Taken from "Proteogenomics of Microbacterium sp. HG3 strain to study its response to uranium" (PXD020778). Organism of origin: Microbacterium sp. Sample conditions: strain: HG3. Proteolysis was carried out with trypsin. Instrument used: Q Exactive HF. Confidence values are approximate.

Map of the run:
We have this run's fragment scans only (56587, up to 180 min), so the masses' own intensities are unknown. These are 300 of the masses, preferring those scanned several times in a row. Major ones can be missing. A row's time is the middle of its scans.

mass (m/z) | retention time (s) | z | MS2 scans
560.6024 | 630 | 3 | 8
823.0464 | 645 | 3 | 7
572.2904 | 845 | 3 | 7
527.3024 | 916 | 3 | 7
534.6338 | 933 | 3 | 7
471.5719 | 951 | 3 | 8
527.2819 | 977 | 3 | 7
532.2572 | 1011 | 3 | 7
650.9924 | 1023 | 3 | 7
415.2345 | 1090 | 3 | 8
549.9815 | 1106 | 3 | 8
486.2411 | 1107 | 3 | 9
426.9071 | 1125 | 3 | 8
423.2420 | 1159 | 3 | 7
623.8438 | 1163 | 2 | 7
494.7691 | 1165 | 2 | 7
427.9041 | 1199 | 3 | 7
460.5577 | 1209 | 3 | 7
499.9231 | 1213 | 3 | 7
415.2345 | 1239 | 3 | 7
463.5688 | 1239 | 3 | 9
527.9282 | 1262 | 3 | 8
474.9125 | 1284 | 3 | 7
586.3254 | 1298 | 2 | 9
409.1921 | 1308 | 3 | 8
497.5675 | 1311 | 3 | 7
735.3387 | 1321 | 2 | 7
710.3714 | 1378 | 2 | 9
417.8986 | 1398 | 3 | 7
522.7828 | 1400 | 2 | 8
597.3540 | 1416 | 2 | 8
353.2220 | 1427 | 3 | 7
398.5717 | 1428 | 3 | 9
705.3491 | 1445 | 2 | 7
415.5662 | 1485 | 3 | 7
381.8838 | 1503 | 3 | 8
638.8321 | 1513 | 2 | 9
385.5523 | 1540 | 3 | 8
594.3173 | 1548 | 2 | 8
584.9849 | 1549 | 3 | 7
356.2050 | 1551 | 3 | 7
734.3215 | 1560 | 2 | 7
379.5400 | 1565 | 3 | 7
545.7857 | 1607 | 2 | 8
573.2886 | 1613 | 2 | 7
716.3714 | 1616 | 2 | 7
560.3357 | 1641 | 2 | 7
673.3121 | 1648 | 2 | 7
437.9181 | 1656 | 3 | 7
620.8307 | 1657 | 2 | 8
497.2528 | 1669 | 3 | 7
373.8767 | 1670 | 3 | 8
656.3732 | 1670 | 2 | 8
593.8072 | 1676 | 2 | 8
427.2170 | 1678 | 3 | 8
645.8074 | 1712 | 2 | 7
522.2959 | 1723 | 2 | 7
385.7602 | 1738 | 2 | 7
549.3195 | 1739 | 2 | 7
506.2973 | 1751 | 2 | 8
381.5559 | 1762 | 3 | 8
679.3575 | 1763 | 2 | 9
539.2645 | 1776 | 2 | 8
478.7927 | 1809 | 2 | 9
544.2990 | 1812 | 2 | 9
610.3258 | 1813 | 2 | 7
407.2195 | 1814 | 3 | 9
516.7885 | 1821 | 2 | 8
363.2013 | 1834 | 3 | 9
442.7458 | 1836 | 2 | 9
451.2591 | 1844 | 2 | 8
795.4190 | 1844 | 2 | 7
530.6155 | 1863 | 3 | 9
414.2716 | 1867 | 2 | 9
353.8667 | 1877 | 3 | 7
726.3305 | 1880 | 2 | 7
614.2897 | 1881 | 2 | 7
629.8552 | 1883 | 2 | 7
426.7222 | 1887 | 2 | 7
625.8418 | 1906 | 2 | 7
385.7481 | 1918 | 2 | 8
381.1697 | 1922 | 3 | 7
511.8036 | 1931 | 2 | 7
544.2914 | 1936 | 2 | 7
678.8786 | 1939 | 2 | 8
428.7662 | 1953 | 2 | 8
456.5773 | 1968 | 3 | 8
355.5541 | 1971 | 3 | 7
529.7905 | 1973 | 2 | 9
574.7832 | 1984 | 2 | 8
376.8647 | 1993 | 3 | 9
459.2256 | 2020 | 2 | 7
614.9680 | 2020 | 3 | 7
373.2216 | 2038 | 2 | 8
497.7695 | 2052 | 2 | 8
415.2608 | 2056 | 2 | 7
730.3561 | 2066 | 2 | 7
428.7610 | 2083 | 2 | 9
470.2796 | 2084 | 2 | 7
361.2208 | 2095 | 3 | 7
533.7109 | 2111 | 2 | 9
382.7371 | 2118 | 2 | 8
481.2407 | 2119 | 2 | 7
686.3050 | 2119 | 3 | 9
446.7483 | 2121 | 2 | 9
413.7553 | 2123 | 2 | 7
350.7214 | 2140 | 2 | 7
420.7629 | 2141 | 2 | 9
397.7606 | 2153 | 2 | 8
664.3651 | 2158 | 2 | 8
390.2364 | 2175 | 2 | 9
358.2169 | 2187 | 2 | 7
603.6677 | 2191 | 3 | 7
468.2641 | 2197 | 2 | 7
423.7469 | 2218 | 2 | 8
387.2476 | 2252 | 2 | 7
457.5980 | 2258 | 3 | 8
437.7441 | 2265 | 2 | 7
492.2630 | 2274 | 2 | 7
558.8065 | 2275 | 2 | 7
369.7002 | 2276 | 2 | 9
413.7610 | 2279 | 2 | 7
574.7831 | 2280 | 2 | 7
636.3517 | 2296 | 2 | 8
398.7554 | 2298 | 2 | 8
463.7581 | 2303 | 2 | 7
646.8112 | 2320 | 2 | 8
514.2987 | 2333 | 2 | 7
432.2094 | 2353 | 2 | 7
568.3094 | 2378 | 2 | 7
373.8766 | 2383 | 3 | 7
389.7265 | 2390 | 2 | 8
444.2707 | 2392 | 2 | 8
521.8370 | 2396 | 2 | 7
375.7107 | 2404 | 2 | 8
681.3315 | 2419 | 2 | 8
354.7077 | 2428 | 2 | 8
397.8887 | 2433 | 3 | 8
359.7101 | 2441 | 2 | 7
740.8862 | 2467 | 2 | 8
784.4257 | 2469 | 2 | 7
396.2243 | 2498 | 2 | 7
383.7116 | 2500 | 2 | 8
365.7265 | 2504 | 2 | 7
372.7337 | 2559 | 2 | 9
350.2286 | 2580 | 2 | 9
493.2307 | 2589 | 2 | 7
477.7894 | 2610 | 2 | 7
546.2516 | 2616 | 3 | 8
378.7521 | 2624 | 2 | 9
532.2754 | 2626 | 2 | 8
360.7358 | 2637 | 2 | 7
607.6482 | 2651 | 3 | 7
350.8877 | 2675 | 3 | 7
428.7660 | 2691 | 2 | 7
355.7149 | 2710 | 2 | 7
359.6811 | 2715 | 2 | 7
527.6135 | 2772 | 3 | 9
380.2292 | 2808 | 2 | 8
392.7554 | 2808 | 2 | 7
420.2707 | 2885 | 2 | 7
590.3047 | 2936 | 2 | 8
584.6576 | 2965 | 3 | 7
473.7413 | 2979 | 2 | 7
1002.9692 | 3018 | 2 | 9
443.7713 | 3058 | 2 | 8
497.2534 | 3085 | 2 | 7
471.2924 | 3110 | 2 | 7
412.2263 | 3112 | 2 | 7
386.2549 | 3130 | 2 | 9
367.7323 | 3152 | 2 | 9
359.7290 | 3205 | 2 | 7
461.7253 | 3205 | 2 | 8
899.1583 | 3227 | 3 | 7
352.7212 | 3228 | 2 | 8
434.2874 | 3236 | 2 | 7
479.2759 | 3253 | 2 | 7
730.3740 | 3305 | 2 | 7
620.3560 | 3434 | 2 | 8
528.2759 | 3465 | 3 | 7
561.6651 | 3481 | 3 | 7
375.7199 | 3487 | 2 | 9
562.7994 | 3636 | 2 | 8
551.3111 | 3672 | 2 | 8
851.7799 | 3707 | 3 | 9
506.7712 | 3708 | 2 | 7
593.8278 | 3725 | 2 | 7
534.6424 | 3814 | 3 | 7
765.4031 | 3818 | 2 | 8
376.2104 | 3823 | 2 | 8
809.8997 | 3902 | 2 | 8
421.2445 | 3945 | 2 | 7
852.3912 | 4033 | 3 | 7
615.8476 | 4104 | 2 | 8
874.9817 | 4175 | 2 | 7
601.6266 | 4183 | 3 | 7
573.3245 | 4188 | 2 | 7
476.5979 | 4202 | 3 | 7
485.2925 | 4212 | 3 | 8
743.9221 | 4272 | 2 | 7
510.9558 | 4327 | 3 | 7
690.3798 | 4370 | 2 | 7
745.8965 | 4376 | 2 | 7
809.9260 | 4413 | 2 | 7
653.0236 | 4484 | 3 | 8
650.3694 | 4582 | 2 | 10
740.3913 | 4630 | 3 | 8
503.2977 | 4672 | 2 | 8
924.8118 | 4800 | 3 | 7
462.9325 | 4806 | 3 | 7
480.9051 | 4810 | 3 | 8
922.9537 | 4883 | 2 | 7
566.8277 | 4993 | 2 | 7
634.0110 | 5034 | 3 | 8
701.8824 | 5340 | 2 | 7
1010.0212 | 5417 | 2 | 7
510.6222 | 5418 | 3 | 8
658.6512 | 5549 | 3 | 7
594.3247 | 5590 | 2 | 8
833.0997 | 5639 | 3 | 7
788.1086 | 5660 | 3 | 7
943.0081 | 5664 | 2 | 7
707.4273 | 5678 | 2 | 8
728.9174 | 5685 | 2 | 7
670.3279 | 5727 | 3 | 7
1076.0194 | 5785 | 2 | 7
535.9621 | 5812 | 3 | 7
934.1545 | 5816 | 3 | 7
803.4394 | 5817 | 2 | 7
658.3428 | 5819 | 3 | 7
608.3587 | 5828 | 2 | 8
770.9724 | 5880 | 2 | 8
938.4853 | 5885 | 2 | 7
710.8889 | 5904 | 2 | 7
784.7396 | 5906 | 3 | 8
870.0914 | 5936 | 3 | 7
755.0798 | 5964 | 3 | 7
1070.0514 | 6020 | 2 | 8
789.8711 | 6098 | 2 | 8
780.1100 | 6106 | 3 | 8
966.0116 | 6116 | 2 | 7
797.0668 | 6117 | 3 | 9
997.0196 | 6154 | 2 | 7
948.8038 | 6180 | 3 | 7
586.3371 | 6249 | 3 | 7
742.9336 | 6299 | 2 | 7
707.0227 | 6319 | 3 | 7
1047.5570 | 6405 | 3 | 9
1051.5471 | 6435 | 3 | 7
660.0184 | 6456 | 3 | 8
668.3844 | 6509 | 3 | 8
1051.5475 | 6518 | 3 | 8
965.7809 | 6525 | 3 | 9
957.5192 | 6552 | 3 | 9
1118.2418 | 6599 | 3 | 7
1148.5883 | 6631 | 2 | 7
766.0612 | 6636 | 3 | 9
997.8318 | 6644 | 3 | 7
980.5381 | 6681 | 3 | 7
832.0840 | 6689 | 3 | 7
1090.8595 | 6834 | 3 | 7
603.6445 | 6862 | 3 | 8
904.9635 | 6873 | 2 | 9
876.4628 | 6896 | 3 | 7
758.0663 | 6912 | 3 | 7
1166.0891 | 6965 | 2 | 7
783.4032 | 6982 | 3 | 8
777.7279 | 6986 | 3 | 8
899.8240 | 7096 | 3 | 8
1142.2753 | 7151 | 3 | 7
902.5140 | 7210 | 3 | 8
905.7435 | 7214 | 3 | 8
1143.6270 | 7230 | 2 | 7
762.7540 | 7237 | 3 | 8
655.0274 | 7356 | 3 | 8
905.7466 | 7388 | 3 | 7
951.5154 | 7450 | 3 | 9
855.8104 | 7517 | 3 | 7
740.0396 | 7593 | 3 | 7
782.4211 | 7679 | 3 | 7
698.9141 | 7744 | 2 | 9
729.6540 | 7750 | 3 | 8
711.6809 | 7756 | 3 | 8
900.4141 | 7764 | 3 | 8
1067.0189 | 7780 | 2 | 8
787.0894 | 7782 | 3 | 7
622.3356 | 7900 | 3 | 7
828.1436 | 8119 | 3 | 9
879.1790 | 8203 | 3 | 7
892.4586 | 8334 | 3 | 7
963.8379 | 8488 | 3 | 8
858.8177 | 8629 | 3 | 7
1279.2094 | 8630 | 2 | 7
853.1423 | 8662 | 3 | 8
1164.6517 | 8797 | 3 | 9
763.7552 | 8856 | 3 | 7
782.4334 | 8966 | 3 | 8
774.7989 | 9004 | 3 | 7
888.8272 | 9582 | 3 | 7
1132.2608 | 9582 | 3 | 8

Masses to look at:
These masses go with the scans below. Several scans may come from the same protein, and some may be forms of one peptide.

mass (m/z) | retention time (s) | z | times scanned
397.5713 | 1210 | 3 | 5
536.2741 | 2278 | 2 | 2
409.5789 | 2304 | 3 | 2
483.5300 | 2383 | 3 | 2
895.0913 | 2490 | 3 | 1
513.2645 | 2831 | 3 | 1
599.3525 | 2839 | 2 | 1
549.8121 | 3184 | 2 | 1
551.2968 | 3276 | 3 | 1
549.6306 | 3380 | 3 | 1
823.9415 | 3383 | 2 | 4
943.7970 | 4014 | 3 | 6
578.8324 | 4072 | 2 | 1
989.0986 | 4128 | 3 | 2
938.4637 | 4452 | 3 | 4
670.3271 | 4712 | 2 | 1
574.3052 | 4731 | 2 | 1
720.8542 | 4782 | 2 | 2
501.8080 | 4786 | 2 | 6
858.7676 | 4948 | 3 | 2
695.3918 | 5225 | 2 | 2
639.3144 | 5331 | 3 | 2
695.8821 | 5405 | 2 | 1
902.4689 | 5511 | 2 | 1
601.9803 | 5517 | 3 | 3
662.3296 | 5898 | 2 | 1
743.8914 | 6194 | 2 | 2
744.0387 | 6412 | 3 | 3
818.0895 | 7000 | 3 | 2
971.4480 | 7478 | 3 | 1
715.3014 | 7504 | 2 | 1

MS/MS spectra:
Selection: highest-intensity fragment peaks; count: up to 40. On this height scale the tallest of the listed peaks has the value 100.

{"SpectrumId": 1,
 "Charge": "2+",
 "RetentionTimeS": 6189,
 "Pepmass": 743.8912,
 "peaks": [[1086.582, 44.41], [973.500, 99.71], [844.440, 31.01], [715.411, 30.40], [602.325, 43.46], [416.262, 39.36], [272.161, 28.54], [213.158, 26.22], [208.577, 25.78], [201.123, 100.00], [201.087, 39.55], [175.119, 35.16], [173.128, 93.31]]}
Peaks accounted for: 175.119 y1, 416.262 y4, 602.325 y6, 715.411 y7, 973.500 y9, 1086.582 y10, 201.123 b2, 272.161 b3, 173.128 a2, 201.087 AE internal
Best candidate: SLAELEEIADAVAR
Chance of being right: 0.99

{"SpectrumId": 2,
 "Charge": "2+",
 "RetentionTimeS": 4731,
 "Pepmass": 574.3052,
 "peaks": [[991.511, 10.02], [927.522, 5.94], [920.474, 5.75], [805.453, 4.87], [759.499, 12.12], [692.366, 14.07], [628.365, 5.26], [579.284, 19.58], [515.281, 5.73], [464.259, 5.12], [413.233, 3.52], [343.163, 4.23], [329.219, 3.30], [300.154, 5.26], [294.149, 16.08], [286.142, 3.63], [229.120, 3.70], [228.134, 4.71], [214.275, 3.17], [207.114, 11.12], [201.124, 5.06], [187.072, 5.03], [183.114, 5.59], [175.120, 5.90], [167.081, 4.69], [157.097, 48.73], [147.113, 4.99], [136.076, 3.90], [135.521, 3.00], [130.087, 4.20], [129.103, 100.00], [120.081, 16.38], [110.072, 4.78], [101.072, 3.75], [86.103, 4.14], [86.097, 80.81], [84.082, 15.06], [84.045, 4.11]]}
Peaks accounted for: 147.113 y1, 294.149 y2, 464.259 y4, 579.284 y5, 692.366 y6, 805.453 y7, 920.474 y8, 991.511 y9, 157.097 b2, 228.134 b3, 343.163 b4, 130.087 y1-17, 329.219 y3-64, 515.281 y5-64, 628.365 y6-64, 927.522 y9-64, 129.103 a2, 187.072 AD internal, 201.124 DL-28 internal, 229.120 DL internal, 286.142 VAD internal, 300.154 ADL internal, 84.082 immonium K-17, 86.097 immonium L/I
Best candidate: GVADLLDAVM[+15.9949]K
Chance of being right: 0.99

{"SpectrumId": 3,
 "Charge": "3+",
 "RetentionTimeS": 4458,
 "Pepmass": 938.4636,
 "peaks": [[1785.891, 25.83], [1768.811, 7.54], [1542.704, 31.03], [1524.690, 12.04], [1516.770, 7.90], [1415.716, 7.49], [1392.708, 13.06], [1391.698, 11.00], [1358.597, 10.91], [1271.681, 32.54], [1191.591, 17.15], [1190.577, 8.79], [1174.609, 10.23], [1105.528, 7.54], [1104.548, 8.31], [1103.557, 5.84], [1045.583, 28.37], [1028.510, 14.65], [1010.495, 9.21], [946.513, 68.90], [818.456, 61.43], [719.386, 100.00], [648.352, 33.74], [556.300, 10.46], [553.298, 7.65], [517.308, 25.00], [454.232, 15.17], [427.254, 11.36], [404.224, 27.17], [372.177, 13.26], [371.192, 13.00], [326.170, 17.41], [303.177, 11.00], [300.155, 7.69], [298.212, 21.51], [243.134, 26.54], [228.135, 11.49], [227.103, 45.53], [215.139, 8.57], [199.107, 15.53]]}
Peaks accounted for: 303.177 y2, 404.224 y3, 517.308 y4, 648.352 y5, 719.386 y6, 818.456 y7, 946.513 y8, 1045.583 y9, 1271.681 y11, 1415.716 y13, 1516.770 y14, 1785.891 y17, 298.212 b3, 427.254 b4, 556.300 b5, 1028.510 b9, 1542.704 b15, 1768.811 b17, 1010.495 b9-18, 1524.690 b15-18, 199.107 PE-28 internal, 215.139 LT internal, 227.103 PE internal, 228.135 VQ internal, 243.134 IE internal, 326.170 PEV internal, 372.177 IEE internal, 454.232 PEVQ internal, 553.298 PEVQV internal
Best candidate: AIIEEYATHPGDTGSPEVQVAMLTQR
Chance of being right: 0.99

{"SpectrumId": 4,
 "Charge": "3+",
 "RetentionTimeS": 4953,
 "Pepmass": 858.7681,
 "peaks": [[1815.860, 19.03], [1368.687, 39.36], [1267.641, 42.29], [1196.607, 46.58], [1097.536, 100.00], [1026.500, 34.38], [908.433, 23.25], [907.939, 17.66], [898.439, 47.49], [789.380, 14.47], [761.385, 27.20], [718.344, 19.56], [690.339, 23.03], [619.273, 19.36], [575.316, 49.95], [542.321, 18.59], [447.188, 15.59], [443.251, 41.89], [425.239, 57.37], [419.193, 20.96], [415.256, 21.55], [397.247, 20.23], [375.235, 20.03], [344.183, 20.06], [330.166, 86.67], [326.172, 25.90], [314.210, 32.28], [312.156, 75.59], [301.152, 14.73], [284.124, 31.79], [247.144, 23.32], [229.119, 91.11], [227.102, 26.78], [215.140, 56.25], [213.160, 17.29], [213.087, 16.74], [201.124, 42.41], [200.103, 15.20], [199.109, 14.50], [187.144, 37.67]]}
Peaks accounted for: 375.235 y3, 575.316 y5, 690.339 y6, 761.385 y7, 898.439 y8, 1026.500 y9, 1097.536 y10, 1196.607 y11, 1267.641 y12, 1368.687 y13, 907.939 y17^2, 229.119 b2, 330.166 b3, 443.251 b4, 542.321 b5, 312.156 b3-18, 425.239 b4-18, 201.124 a2, 415.256 a4, 187.144 TL-28 internal, 199.109 PE-28 internal, 200.103 AQ internal, 213.160 LV internal, 215.140 TL internal, 227.102 PE internal, 247.144 VF internal, 284.124 PEG internal, 314.210 TLV internal, 326.172 ETL-18 internal, 344.183 ETL internal, 447.188 PEGY internal, 619.273 PEGYTA internal, 908.433 y17^2 M+1
Best candidate: VETLVFAPEGYTAVAQHADAELSR
Chance of being right: 0.99

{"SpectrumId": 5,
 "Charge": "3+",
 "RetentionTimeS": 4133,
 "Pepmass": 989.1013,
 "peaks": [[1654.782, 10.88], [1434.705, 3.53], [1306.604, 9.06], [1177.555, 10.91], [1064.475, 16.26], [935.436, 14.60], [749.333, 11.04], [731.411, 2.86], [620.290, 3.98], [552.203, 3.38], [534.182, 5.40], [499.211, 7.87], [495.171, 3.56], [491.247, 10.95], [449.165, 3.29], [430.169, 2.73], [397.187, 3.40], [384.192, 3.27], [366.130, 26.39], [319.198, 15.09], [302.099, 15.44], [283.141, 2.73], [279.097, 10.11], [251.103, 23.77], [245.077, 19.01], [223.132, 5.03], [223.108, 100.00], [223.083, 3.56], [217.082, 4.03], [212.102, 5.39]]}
Peaks accounted for: nothing assigned
Best candidate: not identified

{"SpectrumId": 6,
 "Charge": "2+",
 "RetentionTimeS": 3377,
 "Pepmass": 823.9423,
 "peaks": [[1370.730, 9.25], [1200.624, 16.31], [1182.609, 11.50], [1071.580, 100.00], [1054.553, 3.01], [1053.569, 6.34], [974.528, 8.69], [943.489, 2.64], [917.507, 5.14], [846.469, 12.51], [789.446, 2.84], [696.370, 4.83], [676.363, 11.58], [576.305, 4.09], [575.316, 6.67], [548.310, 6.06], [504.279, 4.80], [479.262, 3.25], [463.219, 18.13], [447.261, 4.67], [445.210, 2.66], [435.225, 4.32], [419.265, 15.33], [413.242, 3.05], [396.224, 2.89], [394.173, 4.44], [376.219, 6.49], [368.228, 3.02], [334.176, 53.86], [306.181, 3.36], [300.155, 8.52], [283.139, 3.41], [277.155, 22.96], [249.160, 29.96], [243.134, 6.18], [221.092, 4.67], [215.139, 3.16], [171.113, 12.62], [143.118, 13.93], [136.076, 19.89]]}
Peaks accounted for: 376.219 y3, 504.279 y4, 575.316 y5, 676.363 y6, 789.446 y7, 846.469 y8, 917.507 y9, 974.528 y10, 1071.580 y11, 1200.624 y12, 1370.730 y14, 277.155 b2, 334.176 b3, 447.261 b4, 576.305 b5, 1053.569 y11-18, 1182.609 y12-18, 1054.553 b11-18, 249.160 a2, 306.181 a3, 419.265 a4, 548.310 a5, 143.118 GI-28 internal, 171.113 GI internal, 215.139 LT internal, 221.092 YG internal, 243.134 IE internal, 283.139 PGAG internal, 300.155 GIE internal, 396.224 PGAGL internal, 463.219 YGIE internal, 136.076 immonium Y
Best candidate: IYGIEPGAGLTAQTQK
Chance of being right: 0.99

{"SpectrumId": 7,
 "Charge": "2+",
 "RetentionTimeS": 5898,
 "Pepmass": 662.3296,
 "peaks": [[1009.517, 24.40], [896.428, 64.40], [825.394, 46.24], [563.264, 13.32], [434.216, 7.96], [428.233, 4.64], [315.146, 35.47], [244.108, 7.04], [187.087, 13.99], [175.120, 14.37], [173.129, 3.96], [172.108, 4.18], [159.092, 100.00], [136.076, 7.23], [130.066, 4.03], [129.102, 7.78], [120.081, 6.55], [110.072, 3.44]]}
Peaks accounted for: 175.120 y1, 434.216 y4, 563.264 y5, 825.394 y7, 896.428 y8, 1009.517 y9, 315.146 b3, 428.233 b4, 244.108 GW internal, 136.076 immonium Y, 159.092 immonium W
Best candidate: AGWLAYVEAMGR
Chance of being right: 0.99

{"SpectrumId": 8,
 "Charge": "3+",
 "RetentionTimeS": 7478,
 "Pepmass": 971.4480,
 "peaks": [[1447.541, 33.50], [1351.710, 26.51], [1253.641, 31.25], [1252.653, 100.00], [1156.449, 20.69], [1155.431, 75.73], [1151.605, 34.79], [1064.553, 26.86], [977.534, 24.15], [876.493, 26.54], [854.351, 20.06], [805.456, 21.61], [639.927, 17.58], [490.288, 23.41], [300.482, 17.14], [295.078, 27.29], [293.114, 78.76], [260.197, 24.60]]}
Peaks accounted for: 260.197 y2, 490.288 y4, 805.456 y7, 876.493 y8, 977.534 y9, 1064.553 y10, 1151.605 y11, 1252.653 y12, 1351.710 y13, 293.114 EY internal
Best candidate: MMPEYGLDSEYELVTSSTAAMLTELK isolated at M+3
Chance of being right: 0.90

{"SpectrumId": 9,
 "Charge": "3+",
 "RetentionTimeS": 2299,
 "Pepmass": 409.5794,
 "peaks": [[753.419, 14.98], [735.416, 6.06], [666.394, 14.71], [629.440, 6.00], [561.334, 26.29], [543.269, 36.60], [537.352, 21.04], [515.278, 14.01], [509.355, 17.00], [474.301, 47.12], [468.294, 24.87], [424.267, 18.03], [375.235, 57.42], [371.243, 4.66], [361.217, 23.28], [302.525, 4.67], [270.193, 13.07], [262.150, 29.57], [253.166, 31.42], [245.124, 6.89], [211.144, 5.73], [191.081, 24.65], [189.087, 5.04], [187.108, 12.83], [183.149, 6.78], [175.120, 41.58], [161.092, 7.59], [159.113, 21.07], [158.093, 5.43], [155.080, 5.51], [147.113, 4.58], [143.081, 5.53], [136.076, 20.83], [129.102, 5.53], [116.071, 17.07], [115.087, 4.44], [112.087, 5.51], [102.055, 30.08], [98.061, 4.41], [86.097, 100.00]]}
Peaks accounted for: 175.120 y1, 262.150 y2, 375.235 y3, 474.301 y4, 561.334 y5, 270.193 b2, 424.267 b4, 537.352 b5, 666.394 b6, 753.419 b7, 158.093 y1-17, 245.124 y2-17, 253.166 b2-17, 735.416 b7-18, 509.355 a5, 155.080 PG internal, 159.113 SV-28 internal, 187.108 SV internal, 86.097 immonium L/I, 102.055 immonium E, 112.087 immonium R-17
Best candidate: IRPGIESVISR
Chance of being right: 0.50
Runners-up: IRPGLESVISR 0.50

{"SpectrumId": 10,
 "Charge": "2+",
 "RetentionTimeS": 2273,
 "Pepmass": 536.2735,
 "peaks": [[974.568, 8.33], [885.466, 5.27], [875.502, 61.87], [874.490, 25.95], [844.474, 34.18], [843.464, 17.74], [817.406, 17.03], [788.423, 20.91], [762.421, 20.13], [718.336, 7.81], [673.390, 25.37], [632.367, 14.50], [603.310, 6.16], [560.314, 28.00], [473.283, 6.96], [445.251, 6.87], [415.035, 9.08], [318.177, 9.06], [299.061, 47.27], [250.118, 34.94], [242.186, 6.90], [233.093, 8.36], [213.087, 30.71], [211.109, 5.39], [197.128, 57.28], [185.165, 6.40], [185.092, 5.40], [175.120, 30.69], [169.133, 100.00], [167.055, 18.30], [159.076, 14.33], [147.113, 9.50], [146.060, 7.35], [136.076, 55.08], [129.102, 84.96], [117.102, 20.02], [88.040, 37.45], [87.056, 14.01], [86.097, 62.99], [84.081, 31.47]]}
Peaks accounted for: 175.120 y1, 473.283 y4, 560.314 y5, 673.390 y6, 788.423 y7, 885.466 y8, 88.040 a1, 159.076 a2, 86.097 immonium L/I
Best candidate: DAPDISGLQR
Chance of being right: 0.99
Another precursor seems to contribute: NYDGVLKVDGEVGNK, 3+, precursor 536.27. Ions: 147.113 y1, 318.177 y3, 603.310 y6, 718.336 y7, 817.406 y8

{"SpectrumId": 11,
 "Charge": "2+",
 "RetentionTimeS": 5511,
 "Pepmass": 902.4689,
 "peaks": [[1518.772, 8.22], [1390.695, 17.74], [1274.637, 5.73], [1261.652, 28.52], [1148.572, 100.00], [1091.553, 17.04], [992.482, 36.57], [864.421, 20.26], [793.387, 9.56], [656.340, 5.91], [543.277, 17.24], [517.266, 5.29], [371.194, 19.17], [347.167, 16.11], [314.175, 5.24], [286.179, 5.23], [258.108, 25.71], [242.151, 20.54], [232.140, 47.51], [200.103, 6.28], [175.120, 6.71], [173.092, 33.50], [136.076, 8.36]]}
Peaks accounted for: 175.120 y1, 232.140 y2, 347.167 y3, 517.266 y5, 793.387 y7, 864.421 y8, 992.482 y9, 1091.553 y10, 1148.572 y11, 1261.652 y12, 1390.695 y13, 1518.772 y14, 173.092 b2, 286.179 b3, 543.277 b5, 200.103 QA internal, 242.151 IQ internal, 258.108 QE internal, 371.194 IQE internal
Best candidate: TAIQEIGVQAFEAVDGR
Chance of being right: 0.99

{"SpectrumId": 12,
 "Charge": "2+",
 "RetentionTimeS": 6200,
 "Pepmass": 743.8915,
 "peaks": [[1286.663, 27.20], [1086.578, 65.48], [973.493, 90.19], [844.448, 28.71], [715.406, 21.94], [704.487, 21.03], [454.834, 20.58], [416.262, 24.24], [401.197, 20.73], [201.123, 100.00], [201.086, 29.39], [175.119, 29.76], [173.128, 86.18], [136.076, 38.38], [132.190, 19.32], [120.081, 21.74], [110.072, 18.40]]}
Same precursor as scan 1 and at about the same time. The peaks in common include scan 1's b2, y1, y4, y7, y9 and y10.
Peaks accounted for: 175.119 y1, 416.262 y4, 715.406 y7, 844.448 y8, 973.493 y9, 1086.578 y10, 1286.663 y12, 201.123 b2, 401.197 b4, 173.128 a2, 201.086 AE internal
Best candidate: SLAELEEIADAVAR
Chance of being right: 0.99

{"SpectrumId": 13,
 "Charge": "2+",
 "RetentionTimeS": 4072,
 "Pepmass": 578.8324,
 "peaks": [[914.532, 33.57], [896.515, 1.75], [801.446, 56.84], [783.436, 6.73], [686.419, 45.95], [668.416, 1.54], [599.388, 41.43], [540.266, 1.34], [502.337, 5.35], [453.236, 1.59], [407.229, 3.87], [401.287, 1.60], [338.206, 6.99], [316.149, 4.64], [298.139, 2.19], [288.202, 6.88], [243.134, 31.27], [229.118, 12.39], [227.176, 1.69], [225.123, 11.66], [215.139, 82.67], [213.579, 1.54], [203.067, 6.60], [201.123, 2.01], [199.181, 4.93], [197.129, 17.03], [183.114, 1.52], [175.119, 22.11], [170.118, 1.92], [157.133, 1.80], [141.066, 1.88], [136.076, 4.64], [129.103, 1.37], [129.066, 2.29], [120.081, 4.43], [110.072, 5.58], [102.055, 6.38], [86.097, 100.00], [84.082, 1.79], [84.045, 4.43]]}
Peaks accounted for: 175.119 y1, 288.202 y2, 401.287 y3, 502.337 y4, 599.388 y5, 686.419 y6, 801.446 y7, 914.532 y8, 243.134 b2, 668.416 y6-18, 783.436 y7-18, 896.515 y8-18, 225.123 b2-18, 338.206 b3-18, 453.236 b4-18, 540.266 b5-18, 102.055 a1, 215.139 a2, 199.181 LL-28 internal, 201.123 LD-28 internal, 203.067 DS internal, 227.176 LL internal, 229.118 LD internal, 298.139 LDS-18 internal, 316.149 LDS internal, 84.045 immonium E-18, 86.097 immonium L/I
Best candidate: ELLDSPTLLR
Chance of being right: 0.99

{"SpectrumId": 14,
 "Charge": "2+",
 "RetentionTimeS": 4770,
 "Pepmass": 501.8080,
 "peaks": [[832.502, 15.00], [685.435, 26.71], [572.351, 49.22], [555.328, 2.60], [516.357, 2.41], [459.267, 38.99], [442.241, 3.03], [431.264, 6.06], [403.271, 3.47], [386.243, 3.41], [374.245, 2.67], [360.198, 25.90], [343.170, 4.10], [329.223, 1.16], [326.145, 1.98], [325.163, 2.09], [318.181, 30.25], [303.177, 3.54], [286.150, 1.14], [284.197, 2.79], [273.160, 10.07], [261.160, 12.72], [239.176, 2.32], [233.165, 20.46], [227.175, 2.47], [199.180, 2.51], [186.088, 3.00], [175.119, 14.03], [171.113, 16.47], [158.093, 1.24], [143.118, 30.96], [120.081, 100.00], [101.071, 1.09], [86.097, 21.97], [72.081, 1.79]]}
Peaks accounted for: 175.119 y1, 303.177 y2, 360.198 y3, 459.267 y4, 572.351 y5, 685.435 y6, 832.502 y7, 171.113 b2, 318.181 b3, 431.264 b4, 158.093 y1-17, 286.150 y2-17, 343.170 y3-17, 442.241 y4-17, 555.328 y5-17, 143.118 a2, 403.271 a4, 186.088 GQ internal, 199.180 LL-28 internal, 227.175 LL internal, 233.165 LF-28 internal, 261.160 LF internal, 374.245 LFL internal, 72.081 immonium V, 86.097 immonium L/I, 101.071 immonium Q, 120.081 immonium F
Best candidate: GLFLLVGQR
Chance of being right: 0.99

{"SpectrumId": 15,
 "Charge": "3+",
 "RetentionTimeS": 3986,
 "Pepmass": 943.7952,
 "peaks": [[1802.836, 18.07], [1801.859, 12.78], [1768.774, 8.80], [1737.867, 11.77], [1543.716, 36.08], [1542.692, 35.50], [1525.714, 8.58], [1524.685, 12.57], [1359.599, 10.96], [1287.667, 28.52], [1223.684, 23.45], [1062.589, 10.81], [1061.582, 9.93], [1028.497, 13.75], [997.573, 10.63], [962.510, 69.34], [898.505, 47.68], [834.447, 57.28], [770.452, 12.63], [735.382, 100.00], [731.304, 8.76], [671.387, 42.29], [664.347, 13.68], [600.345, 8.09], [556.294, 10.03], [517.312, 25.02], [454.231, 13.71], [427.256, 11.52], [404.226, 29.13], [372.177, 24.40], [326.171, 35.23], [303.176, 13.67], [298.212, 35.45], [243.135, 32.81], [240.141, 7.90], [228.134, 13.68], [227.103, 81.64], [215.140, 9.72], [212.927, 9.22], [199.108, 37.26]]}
Against scan 3, this peptide measures about 15.99 Da heavier. Recurring here: scan 3's b4, b5, b9, b15, b17, y2, y3 and y4. Shifted by that mass: that scan's y5 to 664.347, y6 to 735.382, y7 to 834.447, y8 to 962.510, y9 to 1061.582.
Peaks accounted for: 303.176 y2, 404.226 y3, 517.312 y4, 664.347 y5, 735.382 y6, 834.447 y7, 962.510 y8, 1061.582 y9, 1287.667 y11, 1801.859 y17, 298.212 b3, 427.256 b4, 556.294 b5, 1028.497 b9, 1542.692 b15, 1768.774 b17, 600.345 y5-64, 671.387 y6-64, 770.452 y7-64, 898.505 y8-64, 997.573 y9-64, 1737.867 y17-64, 1524.685 b15-18, 199.108 PE-28 internal, 215.140 LT internal, 227.103 PE internal, 228.134 VQ internal, 243.135 IE internal, 326.171 PEV internal, 372.177 IEE internal, 454.231 PEVQ internal, 1062.589 y9 M+1
Best candidate: AIIEEYATHPGDTGSPEVQVAM[+15.9949]LTQR
Chance of being right: 0.99

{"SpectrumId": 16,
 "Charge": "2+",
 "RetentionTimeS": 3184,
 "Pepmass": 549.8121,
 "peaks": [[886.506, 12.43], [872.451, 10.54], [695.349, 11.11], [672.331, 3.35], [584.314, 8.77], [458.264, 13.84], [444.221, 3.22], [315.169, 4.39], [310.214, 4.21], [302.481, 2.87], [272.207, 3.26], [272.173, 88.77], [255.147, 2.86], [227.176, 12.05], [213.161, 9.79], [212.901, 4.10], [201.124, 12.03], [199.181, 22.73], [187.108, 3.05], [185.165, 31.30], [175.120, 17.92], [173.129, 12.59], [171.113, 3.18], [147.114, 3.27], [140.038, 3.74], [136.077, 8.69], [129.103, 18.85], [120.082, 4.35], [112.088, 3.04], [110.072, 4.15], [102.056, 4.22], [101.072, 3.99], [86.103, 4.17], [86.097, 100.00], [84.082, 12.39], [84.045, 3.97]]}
Peaks accounted for: 175.120 y1, 272.173 y2, 444.221 y4, 672.331 y6, 872.451 y8, 227.176 b2, 255.147 y2-17, 310.214 b3-18, 199.181 a2, 173.129 TV-28 internal, 185.165 VL-28 internal, 201.124 TV internal, 213.161 VL internal, 86.097 immonium L/I, 112.088 immonium R-17
Best candidate: ILTVLDGDPR
Chance of being right: 0.99

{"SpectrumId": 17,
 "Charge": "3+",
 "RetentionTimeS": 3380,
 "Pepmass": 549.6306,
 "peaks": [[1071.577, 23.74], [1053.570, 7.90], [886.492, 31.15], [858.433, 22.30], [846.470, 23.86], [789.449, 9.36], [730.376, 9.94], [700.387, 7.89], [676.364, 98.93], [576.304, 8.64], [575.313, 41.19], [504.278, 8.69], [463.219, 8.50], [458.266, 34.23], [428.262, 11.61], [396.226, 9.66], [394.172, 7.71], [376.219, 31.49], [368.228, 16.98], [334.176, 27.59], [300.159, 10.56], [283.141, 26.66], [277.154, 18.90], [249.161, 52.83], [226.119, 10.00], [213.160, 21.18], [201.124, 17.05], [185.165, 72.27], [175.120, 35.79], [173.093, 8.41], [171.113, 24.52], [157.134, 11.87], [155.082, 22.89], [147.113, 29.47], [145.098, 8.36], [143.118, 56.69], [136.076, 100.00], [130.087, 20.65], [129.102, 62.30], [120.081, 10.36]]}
Same neutral mass as scan 6, in a different charge state and at about the same time. The peaks in common include that scan's b5, y3, y4, y5, y6, y7, y8 and y11.
Peaks accounted for: 147.113 y1, 376.219 y3, 504.278 y4, 575.313 y5, 676.364 y6, 789.449 y7, 846.470 y8, 1071.577 y11, 277.154 b2, 334.176 b3, 576.304 b5, 730.376 b7, 858.433 b9, 129.102 y1-18, 130.087 y1-17, 1053.570 y11-18, 249.161 a2, 143.118 GI-28 internal, 145.098 TA-28 internal, 155.082 PG internal, 171.113 GI internal, 173.093 TA internal, 226.119 PGA internal, 283.141 PGAG internal, 396.226 PGAGL internal, 463.219 YGIE internal, 136.076 immonium Y
Best candidate: IYGIEPGAGLTAQTQK
Chance of being right: 0.99

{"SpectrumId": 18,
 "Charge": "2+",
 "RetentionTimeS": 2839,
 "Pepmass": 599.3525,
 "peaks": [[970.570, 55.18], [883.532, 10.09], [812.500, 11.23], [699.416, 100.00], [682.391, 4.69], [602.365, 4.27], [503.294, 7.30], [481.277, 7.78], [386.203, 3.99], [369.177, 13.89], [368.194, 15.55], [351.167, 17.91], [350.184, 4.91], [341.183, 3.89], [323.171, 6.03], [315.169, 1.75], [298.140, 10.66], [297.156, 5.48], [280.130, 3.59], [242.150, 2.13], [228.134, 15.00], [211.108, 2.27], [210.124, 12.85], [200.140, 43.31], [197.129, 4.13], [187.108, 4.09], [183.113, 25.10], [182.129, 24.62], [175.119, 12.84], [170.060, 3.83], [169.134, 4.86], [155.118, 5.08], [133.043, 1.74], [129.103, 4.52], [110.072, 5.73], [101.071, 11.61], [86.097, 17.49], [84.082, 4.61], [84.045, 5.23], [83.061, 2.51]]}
Peaks accounted for: 175.119 y1, 503.294 y4, 602.365 y5, 699.416 y6, 812.500 y7, 883.532 y8, 970.570 y9, 228.134 b2, 315.169 b3, 386.203 b4, 682.391 y6-17, 210.124 b2-18, 211.108 b2-17, 297.156 b3-18, 298.140 b3-17, 368.194 b4-18, 369.177 b4-17, 481.277 b5-18, 101.071 a1, 200.140 a2, 169.134 PV-28 internal, 187.108 VS internal, 197.129 PV internal, 242.150 QL internal, 84.045 immonium Q-17, 86.097 immonium L/I
Best candidate: QVSALPVSQLR
Chance of being right: 0.99

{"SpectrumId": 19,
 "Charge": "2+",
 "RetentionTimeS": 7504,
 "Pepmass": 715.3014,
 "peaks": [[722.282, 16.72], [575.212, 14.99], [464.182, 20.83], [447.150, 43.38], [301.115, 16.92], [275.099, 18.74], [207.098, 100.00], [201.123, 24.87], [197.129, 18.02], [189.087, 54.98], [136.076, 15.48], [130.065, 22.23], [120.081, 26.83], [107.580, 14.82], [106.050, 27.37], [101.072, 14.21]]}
Peaks accounted for: 106.050 y1, 207.098 y2, 447.150 b4, 575.212 b5, 722.282 b6, 189.087 y2-18, 201.123 TV internal, 301.115 GDQ internal, 464.182 YGDQ internal, 101.072 immonium Q, 120.081 immonium F, 136.076 immonium Y
Best candidate: [-17.0265]-QYGDQFDWTVTS
Chance of being right: 0.99

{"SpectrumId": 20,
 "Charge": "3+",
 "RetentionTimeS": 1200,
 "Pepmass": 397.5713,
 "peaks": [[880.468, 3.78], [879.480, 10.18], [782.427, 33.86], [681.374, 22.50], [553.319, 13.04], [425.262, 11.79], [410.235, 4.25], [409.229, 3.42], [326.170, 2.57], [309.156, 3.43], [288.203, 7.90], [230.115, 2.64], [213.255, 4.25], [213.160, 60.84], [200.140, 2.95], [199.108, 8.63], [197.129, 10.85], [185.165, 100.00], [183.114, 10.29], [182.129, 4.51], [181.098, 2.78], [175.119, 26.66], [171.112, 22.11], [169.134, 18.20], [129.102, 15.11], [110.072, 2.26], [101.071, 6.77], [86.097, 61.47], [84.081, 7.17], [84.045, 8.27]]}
Peaks accounted for: 175.119 y1, 288.203 y2, 425.262 y3, 553.319 y4, 681.374 y5, 782.427 y6, 879.480 y7, 213.160 b2, 185.165 a2, 169.134 VP-28 internal, 171.112 PT-28 internal, 181.098 PT-18 internal, 197.129 VP internal, 199.108 PT internal, 230.115 TQ internal, 84.045 immonium Q-17, 86.097 immonium L/I, 101.071 immonium Q, 110.072 immonium H
Best candidate: VLVPTQQHIR
Chance of being right: 0.99

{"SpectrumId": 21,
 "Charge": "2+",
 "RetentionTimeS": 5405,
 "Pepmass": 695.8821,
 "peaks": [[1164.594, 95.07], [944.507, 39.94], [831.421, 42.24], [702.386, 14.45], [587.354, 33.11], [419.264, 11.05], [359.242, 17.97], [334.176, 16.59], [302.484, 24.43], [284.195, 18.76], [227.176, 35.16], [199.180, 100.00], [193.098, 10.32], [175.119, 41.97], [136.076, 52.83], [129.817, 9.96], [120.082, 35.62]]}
Peaks accounted for: 175.119 y1, 359.242 y3, 587.354 y5, 702.386 y6, 831.421 y7, 944.507 y8, 1164.594 y10, 227.176 b2, 284.195 b3, 199.180 a2, 334.176 LGY internal, 136.076 immonium Y
Best candidate: LLGYLQ[+0.9840]DIDIAR
Chance of being right: 0.99

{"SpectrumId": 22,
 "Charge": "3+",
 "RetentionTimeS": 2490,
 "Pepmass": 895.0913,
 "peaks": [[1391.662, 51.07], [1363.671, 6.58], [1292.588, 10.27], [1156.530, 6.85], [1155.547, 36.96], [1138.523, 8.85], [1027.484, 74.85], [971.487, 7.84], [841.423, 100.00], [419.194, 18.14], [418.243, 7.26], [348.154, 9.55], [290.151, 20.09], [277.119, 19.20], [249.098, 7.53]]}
Peaks accounted for: 418.243 y4, 841.423 y7, 1027.484 y9, 1155.547 y10, 290.151 b3, 419.194 b4, 971.487 b9, 1391.662 b12, 1138.523 y10-17, 1363.671 a12, 277.119 FE internal, 348.154 AFE internal
Best candidate: AAFEAPVREQYEHQGEPYYATAR
Chance of being right: 0.90

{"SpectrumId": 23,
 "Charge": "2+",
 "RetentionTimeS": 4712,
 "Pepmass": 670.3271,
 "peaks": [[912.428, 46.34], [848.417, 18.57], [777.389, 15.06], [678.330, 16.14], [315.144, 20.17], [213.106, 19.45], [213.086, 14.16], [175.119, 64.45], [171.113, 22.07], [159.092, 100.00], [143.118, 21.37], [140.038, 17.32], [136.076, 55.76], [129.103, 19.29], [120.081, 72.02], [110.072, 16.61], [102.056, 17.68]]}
Relative to scan 7, the neutral mass is about 15.99 Da heavier. Shared peaks include scan 7's b3 and y1. Shifted by that mass: scan 7's y8 to 912.428.
Peaks accounted for: 175.119 y1, 678.330 y6, 912.428 y8, 315.144 b3, 777.389 y7-64, 102.056 immonium E, 136.076 immonium Y, 159.092 immonium W
Best candidate: AGWLAYVEAM[+15.9949]GR
Chance of being right: 0.90

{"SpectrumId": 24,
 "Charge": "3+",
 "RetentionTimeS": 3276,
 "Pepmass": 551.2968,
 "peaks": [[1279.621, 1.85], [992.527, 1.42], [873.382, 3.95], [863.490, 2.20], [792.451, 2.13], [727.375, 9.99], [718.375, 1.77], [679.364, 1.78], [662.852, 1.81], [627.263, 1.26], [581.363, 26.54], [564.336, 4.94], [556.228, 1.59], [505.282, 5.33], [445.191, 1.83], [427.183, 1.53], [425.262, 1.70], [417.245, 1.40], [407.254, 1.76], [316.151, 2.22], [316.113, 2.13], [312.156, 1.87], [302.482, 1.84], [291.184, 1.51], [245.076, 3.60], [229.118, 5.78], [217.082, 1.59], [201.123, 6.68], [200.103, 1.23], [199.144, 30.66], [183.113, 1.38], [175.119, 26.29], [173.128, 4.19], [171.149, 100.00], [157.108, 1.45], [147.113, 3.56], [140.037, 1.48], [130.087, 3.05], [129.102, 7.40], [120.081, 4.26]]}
Peaks accounted for: 175.119 y1, 581.363 y4, 291.184 y4^2, 505.282 y8^2, 662.852 y11^2, 727.375 y12^2, 199.144 b2, 157.108 y1-18, 564.336 y4-17, 679.364 y5-17, 792.451 y6-17, 863.490 y7-17, 992.527 y8-17, 718.375 y12-18^2, 171.149 a2, 173.128 SL-28 internal, 183.113 SL-18 internal, 201.123 SL internal, 217.082 ES internal, 229.118 VE internal, 245.076 DE internal, 316.113 DEA internal, 316.151 VES internal, 407.254 HIR internal, 445.191 ESLD internal
Best candidate: VVESLDEALDHIRR
Chance of being right: 0.90

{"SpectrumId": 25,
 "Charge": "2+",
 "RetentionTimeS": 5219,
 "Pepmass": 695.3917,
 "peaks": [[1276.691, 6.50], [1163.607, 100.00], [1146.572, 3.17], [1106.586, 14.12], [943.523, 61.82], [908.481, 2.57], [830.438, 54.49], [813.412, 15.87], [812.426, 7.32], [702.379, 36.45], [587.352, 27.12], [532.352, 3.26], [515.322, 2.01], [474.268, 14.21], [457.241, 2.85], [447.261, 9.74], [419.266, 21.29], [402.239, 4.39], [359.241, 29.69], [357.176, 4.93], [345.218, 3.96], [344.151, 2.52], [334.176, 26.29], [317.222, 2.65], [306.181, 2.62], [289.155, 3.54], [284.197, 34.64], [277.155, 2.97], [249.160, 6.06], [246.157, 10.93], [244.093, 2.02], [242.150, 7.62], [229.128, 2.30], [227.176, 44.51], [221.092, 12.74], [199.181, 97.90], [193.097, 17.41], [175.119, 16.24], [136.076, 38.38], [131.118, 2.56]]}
Against scan 21, the neutral mass is about 0.98 Da lighter. Recurring here: that scan's b2, b3, y1, y3, y5 and y6. Moved by the same mass: scan 21's y7 to 830.438, y8 to 943.523, y10 to 1163.607.
Peaks accounted for: 175.119 y1, 246.157 y2, 359.241 y3, 474.268 y4, 587.352 y5, 702.379 y6, 830.438 y7, 943.523 y8, 1106.586 y9, 1163.607 y10, 1276.691 y11, 227.176 b2, 284.197 b3, 447.261 b4, 229.128 y2-17, 457.241 y4-17, 812.426 y7-18, 813.412 y7-17, 1146.572 y10-17, 199.181 a2, 419.266 a4, 193.097 GY-28 internal, 221.092 GY internal, 242.150 LQ internal, 244.093 QD internal, 249.160 YL-28 internal, 277.155 YL internal, 334.176 LGY internal, 357.176 LQD internal, 136.076 immonium Y
Best candidate: LLGYLQDIDIAR
Chance of being right: 0.99

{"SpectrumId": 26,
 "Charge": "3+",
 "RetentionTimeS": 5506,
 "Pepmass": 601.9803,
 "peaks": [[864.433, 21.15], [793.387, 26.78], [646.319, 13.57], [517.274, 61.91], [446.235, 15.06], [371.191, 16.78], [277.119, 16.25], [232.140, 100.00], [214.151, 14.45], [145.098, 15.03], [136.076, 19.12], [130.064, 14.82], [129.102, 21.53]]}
The same neutral mass as scan 11, in a different charge state and at about the same time. The peaks in common include that scan's y2, y5, y7 and y8.
Peaks accounted for: 232.140 y2, 446.235 y4, 517.274 y5, 646.319 y6, 793.387 y7, 864.433 y8, 145.098 a2, 277.119 FE internal, 371.191 IQE internal
Best candidate: TAIQEIGVQAFEAVDGR
Chance of being right: 0.90

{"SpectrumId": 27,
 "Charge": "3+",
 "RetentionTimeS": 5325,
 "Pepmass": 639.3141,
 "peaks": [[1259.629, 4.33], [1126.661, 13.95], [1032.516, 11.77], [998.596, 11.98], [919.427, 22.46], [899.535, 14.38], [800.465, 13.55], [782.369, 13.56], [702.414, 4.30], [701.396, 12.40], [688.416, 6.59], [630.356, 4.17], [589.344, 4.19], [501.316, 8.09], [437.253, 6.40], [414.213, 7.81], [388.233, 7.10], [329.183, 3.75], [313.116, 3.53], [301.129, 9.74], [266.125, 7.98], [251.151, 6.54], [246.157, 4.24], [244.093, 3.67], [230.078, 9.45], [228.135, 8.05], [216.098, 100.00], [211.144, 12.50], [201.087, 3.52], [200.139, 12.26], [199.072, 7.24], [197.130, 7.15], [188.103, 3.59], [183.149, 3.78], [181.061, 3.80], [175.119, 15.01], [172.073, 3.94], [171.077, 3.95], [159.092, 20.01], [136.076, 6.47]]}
Peaks accounted for: 175.119 y1, 437.253 y3, 782.369 y6, 919.427 y7, 1032.516 y8, 1259.629 y10, 244.093 b3, 216.098 a3, 200.139 NL-28 internal, 228.135 NL internal, 230.078 DN internal, 251.151 LH internal, 301.129 WN internal, 414.213 NLW internal, 136.076 immonium Y, 159.092 immonium W
Best candidate: GADNLWNLLHTEDYVR
Chance of being right: 0.90

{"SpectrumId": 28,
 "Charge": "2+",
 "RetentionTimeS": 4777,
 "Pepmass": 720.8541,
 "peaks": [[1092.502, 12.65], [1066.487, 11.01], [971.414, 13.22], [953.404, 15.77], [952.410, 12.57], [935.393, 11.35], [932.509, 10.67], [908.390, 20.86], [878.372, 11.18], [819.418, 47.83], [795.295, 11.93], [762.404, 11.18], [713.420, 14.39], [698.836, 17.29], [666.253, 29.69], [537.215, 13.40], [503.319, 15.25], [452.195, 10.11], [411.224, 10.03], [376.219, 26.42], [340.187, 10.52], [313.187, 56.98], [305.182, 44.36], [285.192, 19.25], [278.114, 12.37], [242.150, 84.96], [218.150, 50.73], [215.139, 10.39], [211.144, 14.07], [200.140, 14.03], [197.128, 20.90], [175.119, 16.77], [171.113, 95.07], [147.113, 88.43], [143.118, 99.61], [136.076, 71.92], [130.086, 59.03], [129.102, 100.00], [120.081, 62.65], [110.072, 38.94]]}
Peaks accounted for: nothing assigned
Best candidate: not identified

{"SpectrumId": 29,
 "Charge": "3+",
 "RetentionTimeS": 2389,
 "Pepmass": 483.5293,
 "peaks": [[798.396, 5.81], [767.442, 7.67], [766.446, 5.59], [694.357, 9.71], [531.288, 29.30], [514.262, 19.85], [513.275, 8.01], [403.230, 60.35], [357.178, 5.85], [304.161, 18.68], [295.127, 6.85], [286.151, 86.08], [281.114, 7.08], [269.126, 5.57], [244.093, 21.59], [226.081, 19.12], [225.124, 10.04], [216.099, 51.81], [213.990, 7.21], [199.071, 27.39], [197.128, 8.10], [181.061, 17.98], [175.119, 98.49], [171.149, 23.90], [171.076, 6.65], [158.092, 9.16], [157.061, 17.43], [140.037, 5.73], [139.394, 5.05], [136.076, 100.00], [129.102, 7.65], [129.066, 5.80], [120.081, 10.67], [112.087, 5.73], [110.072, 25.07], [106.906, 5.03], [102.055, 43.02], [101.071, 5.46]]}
Peaks accounted for: nothing assigned
Best candidate: no reliable match

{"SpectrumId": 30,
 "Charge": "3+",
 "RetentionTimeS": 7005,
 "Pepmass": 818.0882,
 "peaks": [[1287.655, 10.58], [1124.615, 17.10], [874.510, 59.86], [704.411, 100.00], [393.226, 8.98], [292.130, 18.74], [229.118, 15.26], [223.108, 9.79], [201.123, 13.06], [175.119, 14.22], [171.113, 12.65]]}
Peaks accounted for: 175.119 y1, 393.226 y3, 704.411 y6, 874.510 y8, 1124.615 y10, 1287.655 y11, 171.113 b2, 292.130 YQ internal
Best candidate: LGGEAYVLAYQYSYGLPTLAFR
Chance of being right: 0.90

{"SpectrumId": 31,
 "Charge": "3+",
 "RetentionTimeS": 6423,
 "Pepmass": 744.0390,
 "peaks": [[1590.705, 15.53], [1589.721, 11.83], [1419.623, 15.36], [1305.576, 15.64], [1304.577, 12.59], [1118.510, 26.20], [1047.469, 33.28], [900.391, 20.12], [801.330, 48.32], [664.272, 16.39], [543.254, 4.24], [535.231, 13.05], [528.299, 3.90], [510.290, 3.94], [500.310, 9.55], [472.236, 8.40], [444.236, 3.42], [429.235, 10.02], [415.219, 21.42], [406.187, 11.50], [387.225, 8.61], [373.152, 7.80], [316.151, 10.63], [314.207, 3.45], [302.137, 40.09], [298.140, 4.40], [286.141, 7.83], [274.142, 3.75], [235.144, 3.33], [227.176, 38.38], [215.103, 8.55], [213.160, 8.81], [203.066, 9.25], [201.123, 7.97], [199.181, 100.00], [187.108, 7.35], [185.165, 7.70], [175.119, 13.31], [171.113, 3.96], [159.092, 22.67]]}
Peaks accounted for: 175.119 y1, 406.187 y3, 535.231 y4, 664.272 y5, 801.330 y6, 900.391 y7, 1047.469 y8, 1118.510 y9, 1304.577 y10, 1419.623 y11, 1589.721 y13, 227.176 b2, 314.207 b3, 429.235 b4, 528.299 b5, 510.290 b5-18, 199.181 a2, 500.310 a5, 171.113 IG internal, 185.165 VI-28 internal, 187.108 DV-28 internal, 201.123 LS internal, 203.066 SD internal, 213.160 VI internal, 215.103 DV internal, 286.141 GLD internal, 298.140 LSD-18 internal, 302.137 SDV internal, 316.151 LSD internal, 373.152 DWA internal, 415.219 LSDV internal, 159.092 immonium W, 1305.576 y10 M+1
Best candidate: LLSDVIGLDWAFVHEEAC[+57.0215]R
Chance of being right: 0.99

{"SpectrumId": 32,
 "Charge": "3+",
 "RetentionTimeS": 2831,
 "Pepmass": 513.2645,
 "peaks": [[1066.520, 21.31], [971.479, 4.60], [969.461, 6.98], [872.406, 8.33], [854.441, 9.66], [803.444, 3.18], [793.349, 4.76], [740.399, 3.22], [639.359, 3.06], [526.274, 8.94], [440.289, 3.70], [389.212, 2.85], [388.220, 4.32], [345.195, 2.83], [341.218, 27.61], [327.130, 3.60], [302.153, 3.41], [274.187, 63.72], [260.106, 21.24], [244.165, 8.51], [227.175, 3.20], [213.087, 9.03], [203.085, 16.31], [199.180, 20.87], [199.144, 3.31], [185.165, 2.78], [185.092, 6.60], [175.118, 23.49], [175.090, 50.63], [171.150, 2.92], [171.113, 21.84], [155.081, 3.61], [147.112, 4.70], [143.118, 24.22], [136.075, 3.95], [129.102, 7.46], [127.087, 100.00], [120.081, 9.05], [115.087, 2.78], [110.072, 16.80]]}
Peaks accounted for: 175.118 y1, 274.187 y2, 389.212 y3, 526.274 y4, 639.359 y5, 740.399 y6, 854.441 y7, 969.461 y8, 1066.520 y9, 203.085 b2, 260.106 b3, 175.090 a2, 143.118 GL-28 internal, 171.113 GL internal, 185.092 PD-28 internal, 213.087 PD internal, 302.153 MGL internal, 327.130 PDN internal, 110.072 immonium H
Best candidate: AMGLVPDNTLHDVR
Chance of being right: 0.99

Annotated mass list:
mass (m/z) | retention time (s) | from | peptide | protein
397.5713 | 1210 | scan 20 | VLVPTQQHIR | aceA
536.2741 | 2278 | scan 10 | DAPDISGLQR | -
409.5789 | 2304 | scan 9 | IRPGIESVISR (I or L uncertain) | aceA
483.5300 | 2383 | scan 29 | unassigned | -
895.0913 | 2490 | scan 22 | AAFEAPVREQYEHQGEPYYATAR | -
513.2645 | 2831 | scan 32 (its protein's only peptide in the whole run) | AMGLVPDNTLHDVR | fucI (rests on one peptide)
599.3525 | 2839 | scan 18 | QVSALPVSQLR | -
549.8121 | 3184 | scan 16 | ILTVLDGDPR | -
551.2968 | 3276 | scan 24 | VVESLDEALDHIRR | -
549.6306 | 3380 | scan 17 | IYGIEPGAGLTAQTQK | Glycine betaine ABC transporter substrate-binding protein (A0AAD3WZC9)
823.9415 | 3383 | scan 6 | IYGIEPGAGLTAQTQK | Glycine betaine ABC transporter substrate-binding protein (A0AAD3WZC9)
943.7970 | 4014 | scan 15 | AIIEEYATHPGDTGSPEVQVAM[+15.9949]LTQR | rpsO
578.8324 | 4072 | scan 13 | ELLDSPTLLR | -
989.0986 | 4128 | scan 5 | unassigned | -
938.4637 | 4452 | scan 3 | AIIEEYATHPGDTGSPEVQVAMLTQR | rpsO
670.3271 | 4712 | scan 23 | AGWLAYVEAM[+15.9949]GR | Sphingosine kinase (A0A4Y4B5I1)
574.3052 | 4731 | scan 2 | GVADLLDAVM[+15.9949]K | -
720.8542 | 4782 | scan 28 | unassigned | -
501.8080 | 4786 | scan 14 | GLFLLVGQR | rpsO
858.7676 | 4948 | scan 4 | VETLVFAPEGYTAVAQHADAELSR | -
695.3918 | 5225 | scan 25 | LLGYLQDIDIAR | rpsO
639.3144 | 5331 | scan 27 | GADNLWNLLHTEDYVR | aceA
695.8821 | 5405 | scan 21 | LLGYLQ[+0.9840]DIDIAR | rpsO
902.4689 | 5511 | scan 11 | TAIQEIGVQAFEAVDGR | -
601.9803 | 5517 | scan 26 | TAIQEIGVQAFEAVDGR | -
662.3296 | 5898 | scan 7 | AGWLAYVEAMGR | Sphingosine kinase (A0A4Y4B5I1)
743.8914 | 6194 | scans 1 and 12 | SLAELEEIADAVAR | -
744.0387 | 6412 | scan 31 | LLSDVIGLDWAFVHEEAC[+57.0215]R | DtxR family transcriptional regulator (A0A4Y4B1N6)
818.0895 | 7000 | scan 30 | LGGEAYVLAYQYSYGLPTLAFR | -
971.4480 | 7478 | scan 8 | MMPEYGLDSEYELVTSSTAAMLTELK isolated at M+3 | Glycine betaine ABC transporter substrate-binding protein (A0AAD3WZC9)
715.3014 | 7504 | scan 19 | [-17.0265]-QYGDQFDWTVTS | Glycine betaine ABC transporter substrate-binding protein (A0AAD3WZC9)

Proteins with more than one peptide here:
- Scans 3, 14, 15, 21 and 25: 3 peptides of 30S ribosomal protein S15 (rpsO, A0ACD4B244, Microbacterium maritypicum). These scans cover residues 10-35, 55-63 and 66-77 of its 89 residues.
- Scans 6, 8, 17 and 19: 3 peptides of Glycine betaine ABC transporter substrate-binding protein (F6W70_16165, A0AAD3WZC9, Microbacterium maritypicum). These scans cover residues 153-194 and 290-301 of its 301 residues.
- Scans 9, 20 and 27: 3 peptides of Isocitrate lyase (aceA, A0AAD3X355, Microbacterium maritypicum). These scans cover residues 66-81, 211-220 and 274-284 of its 441 residues.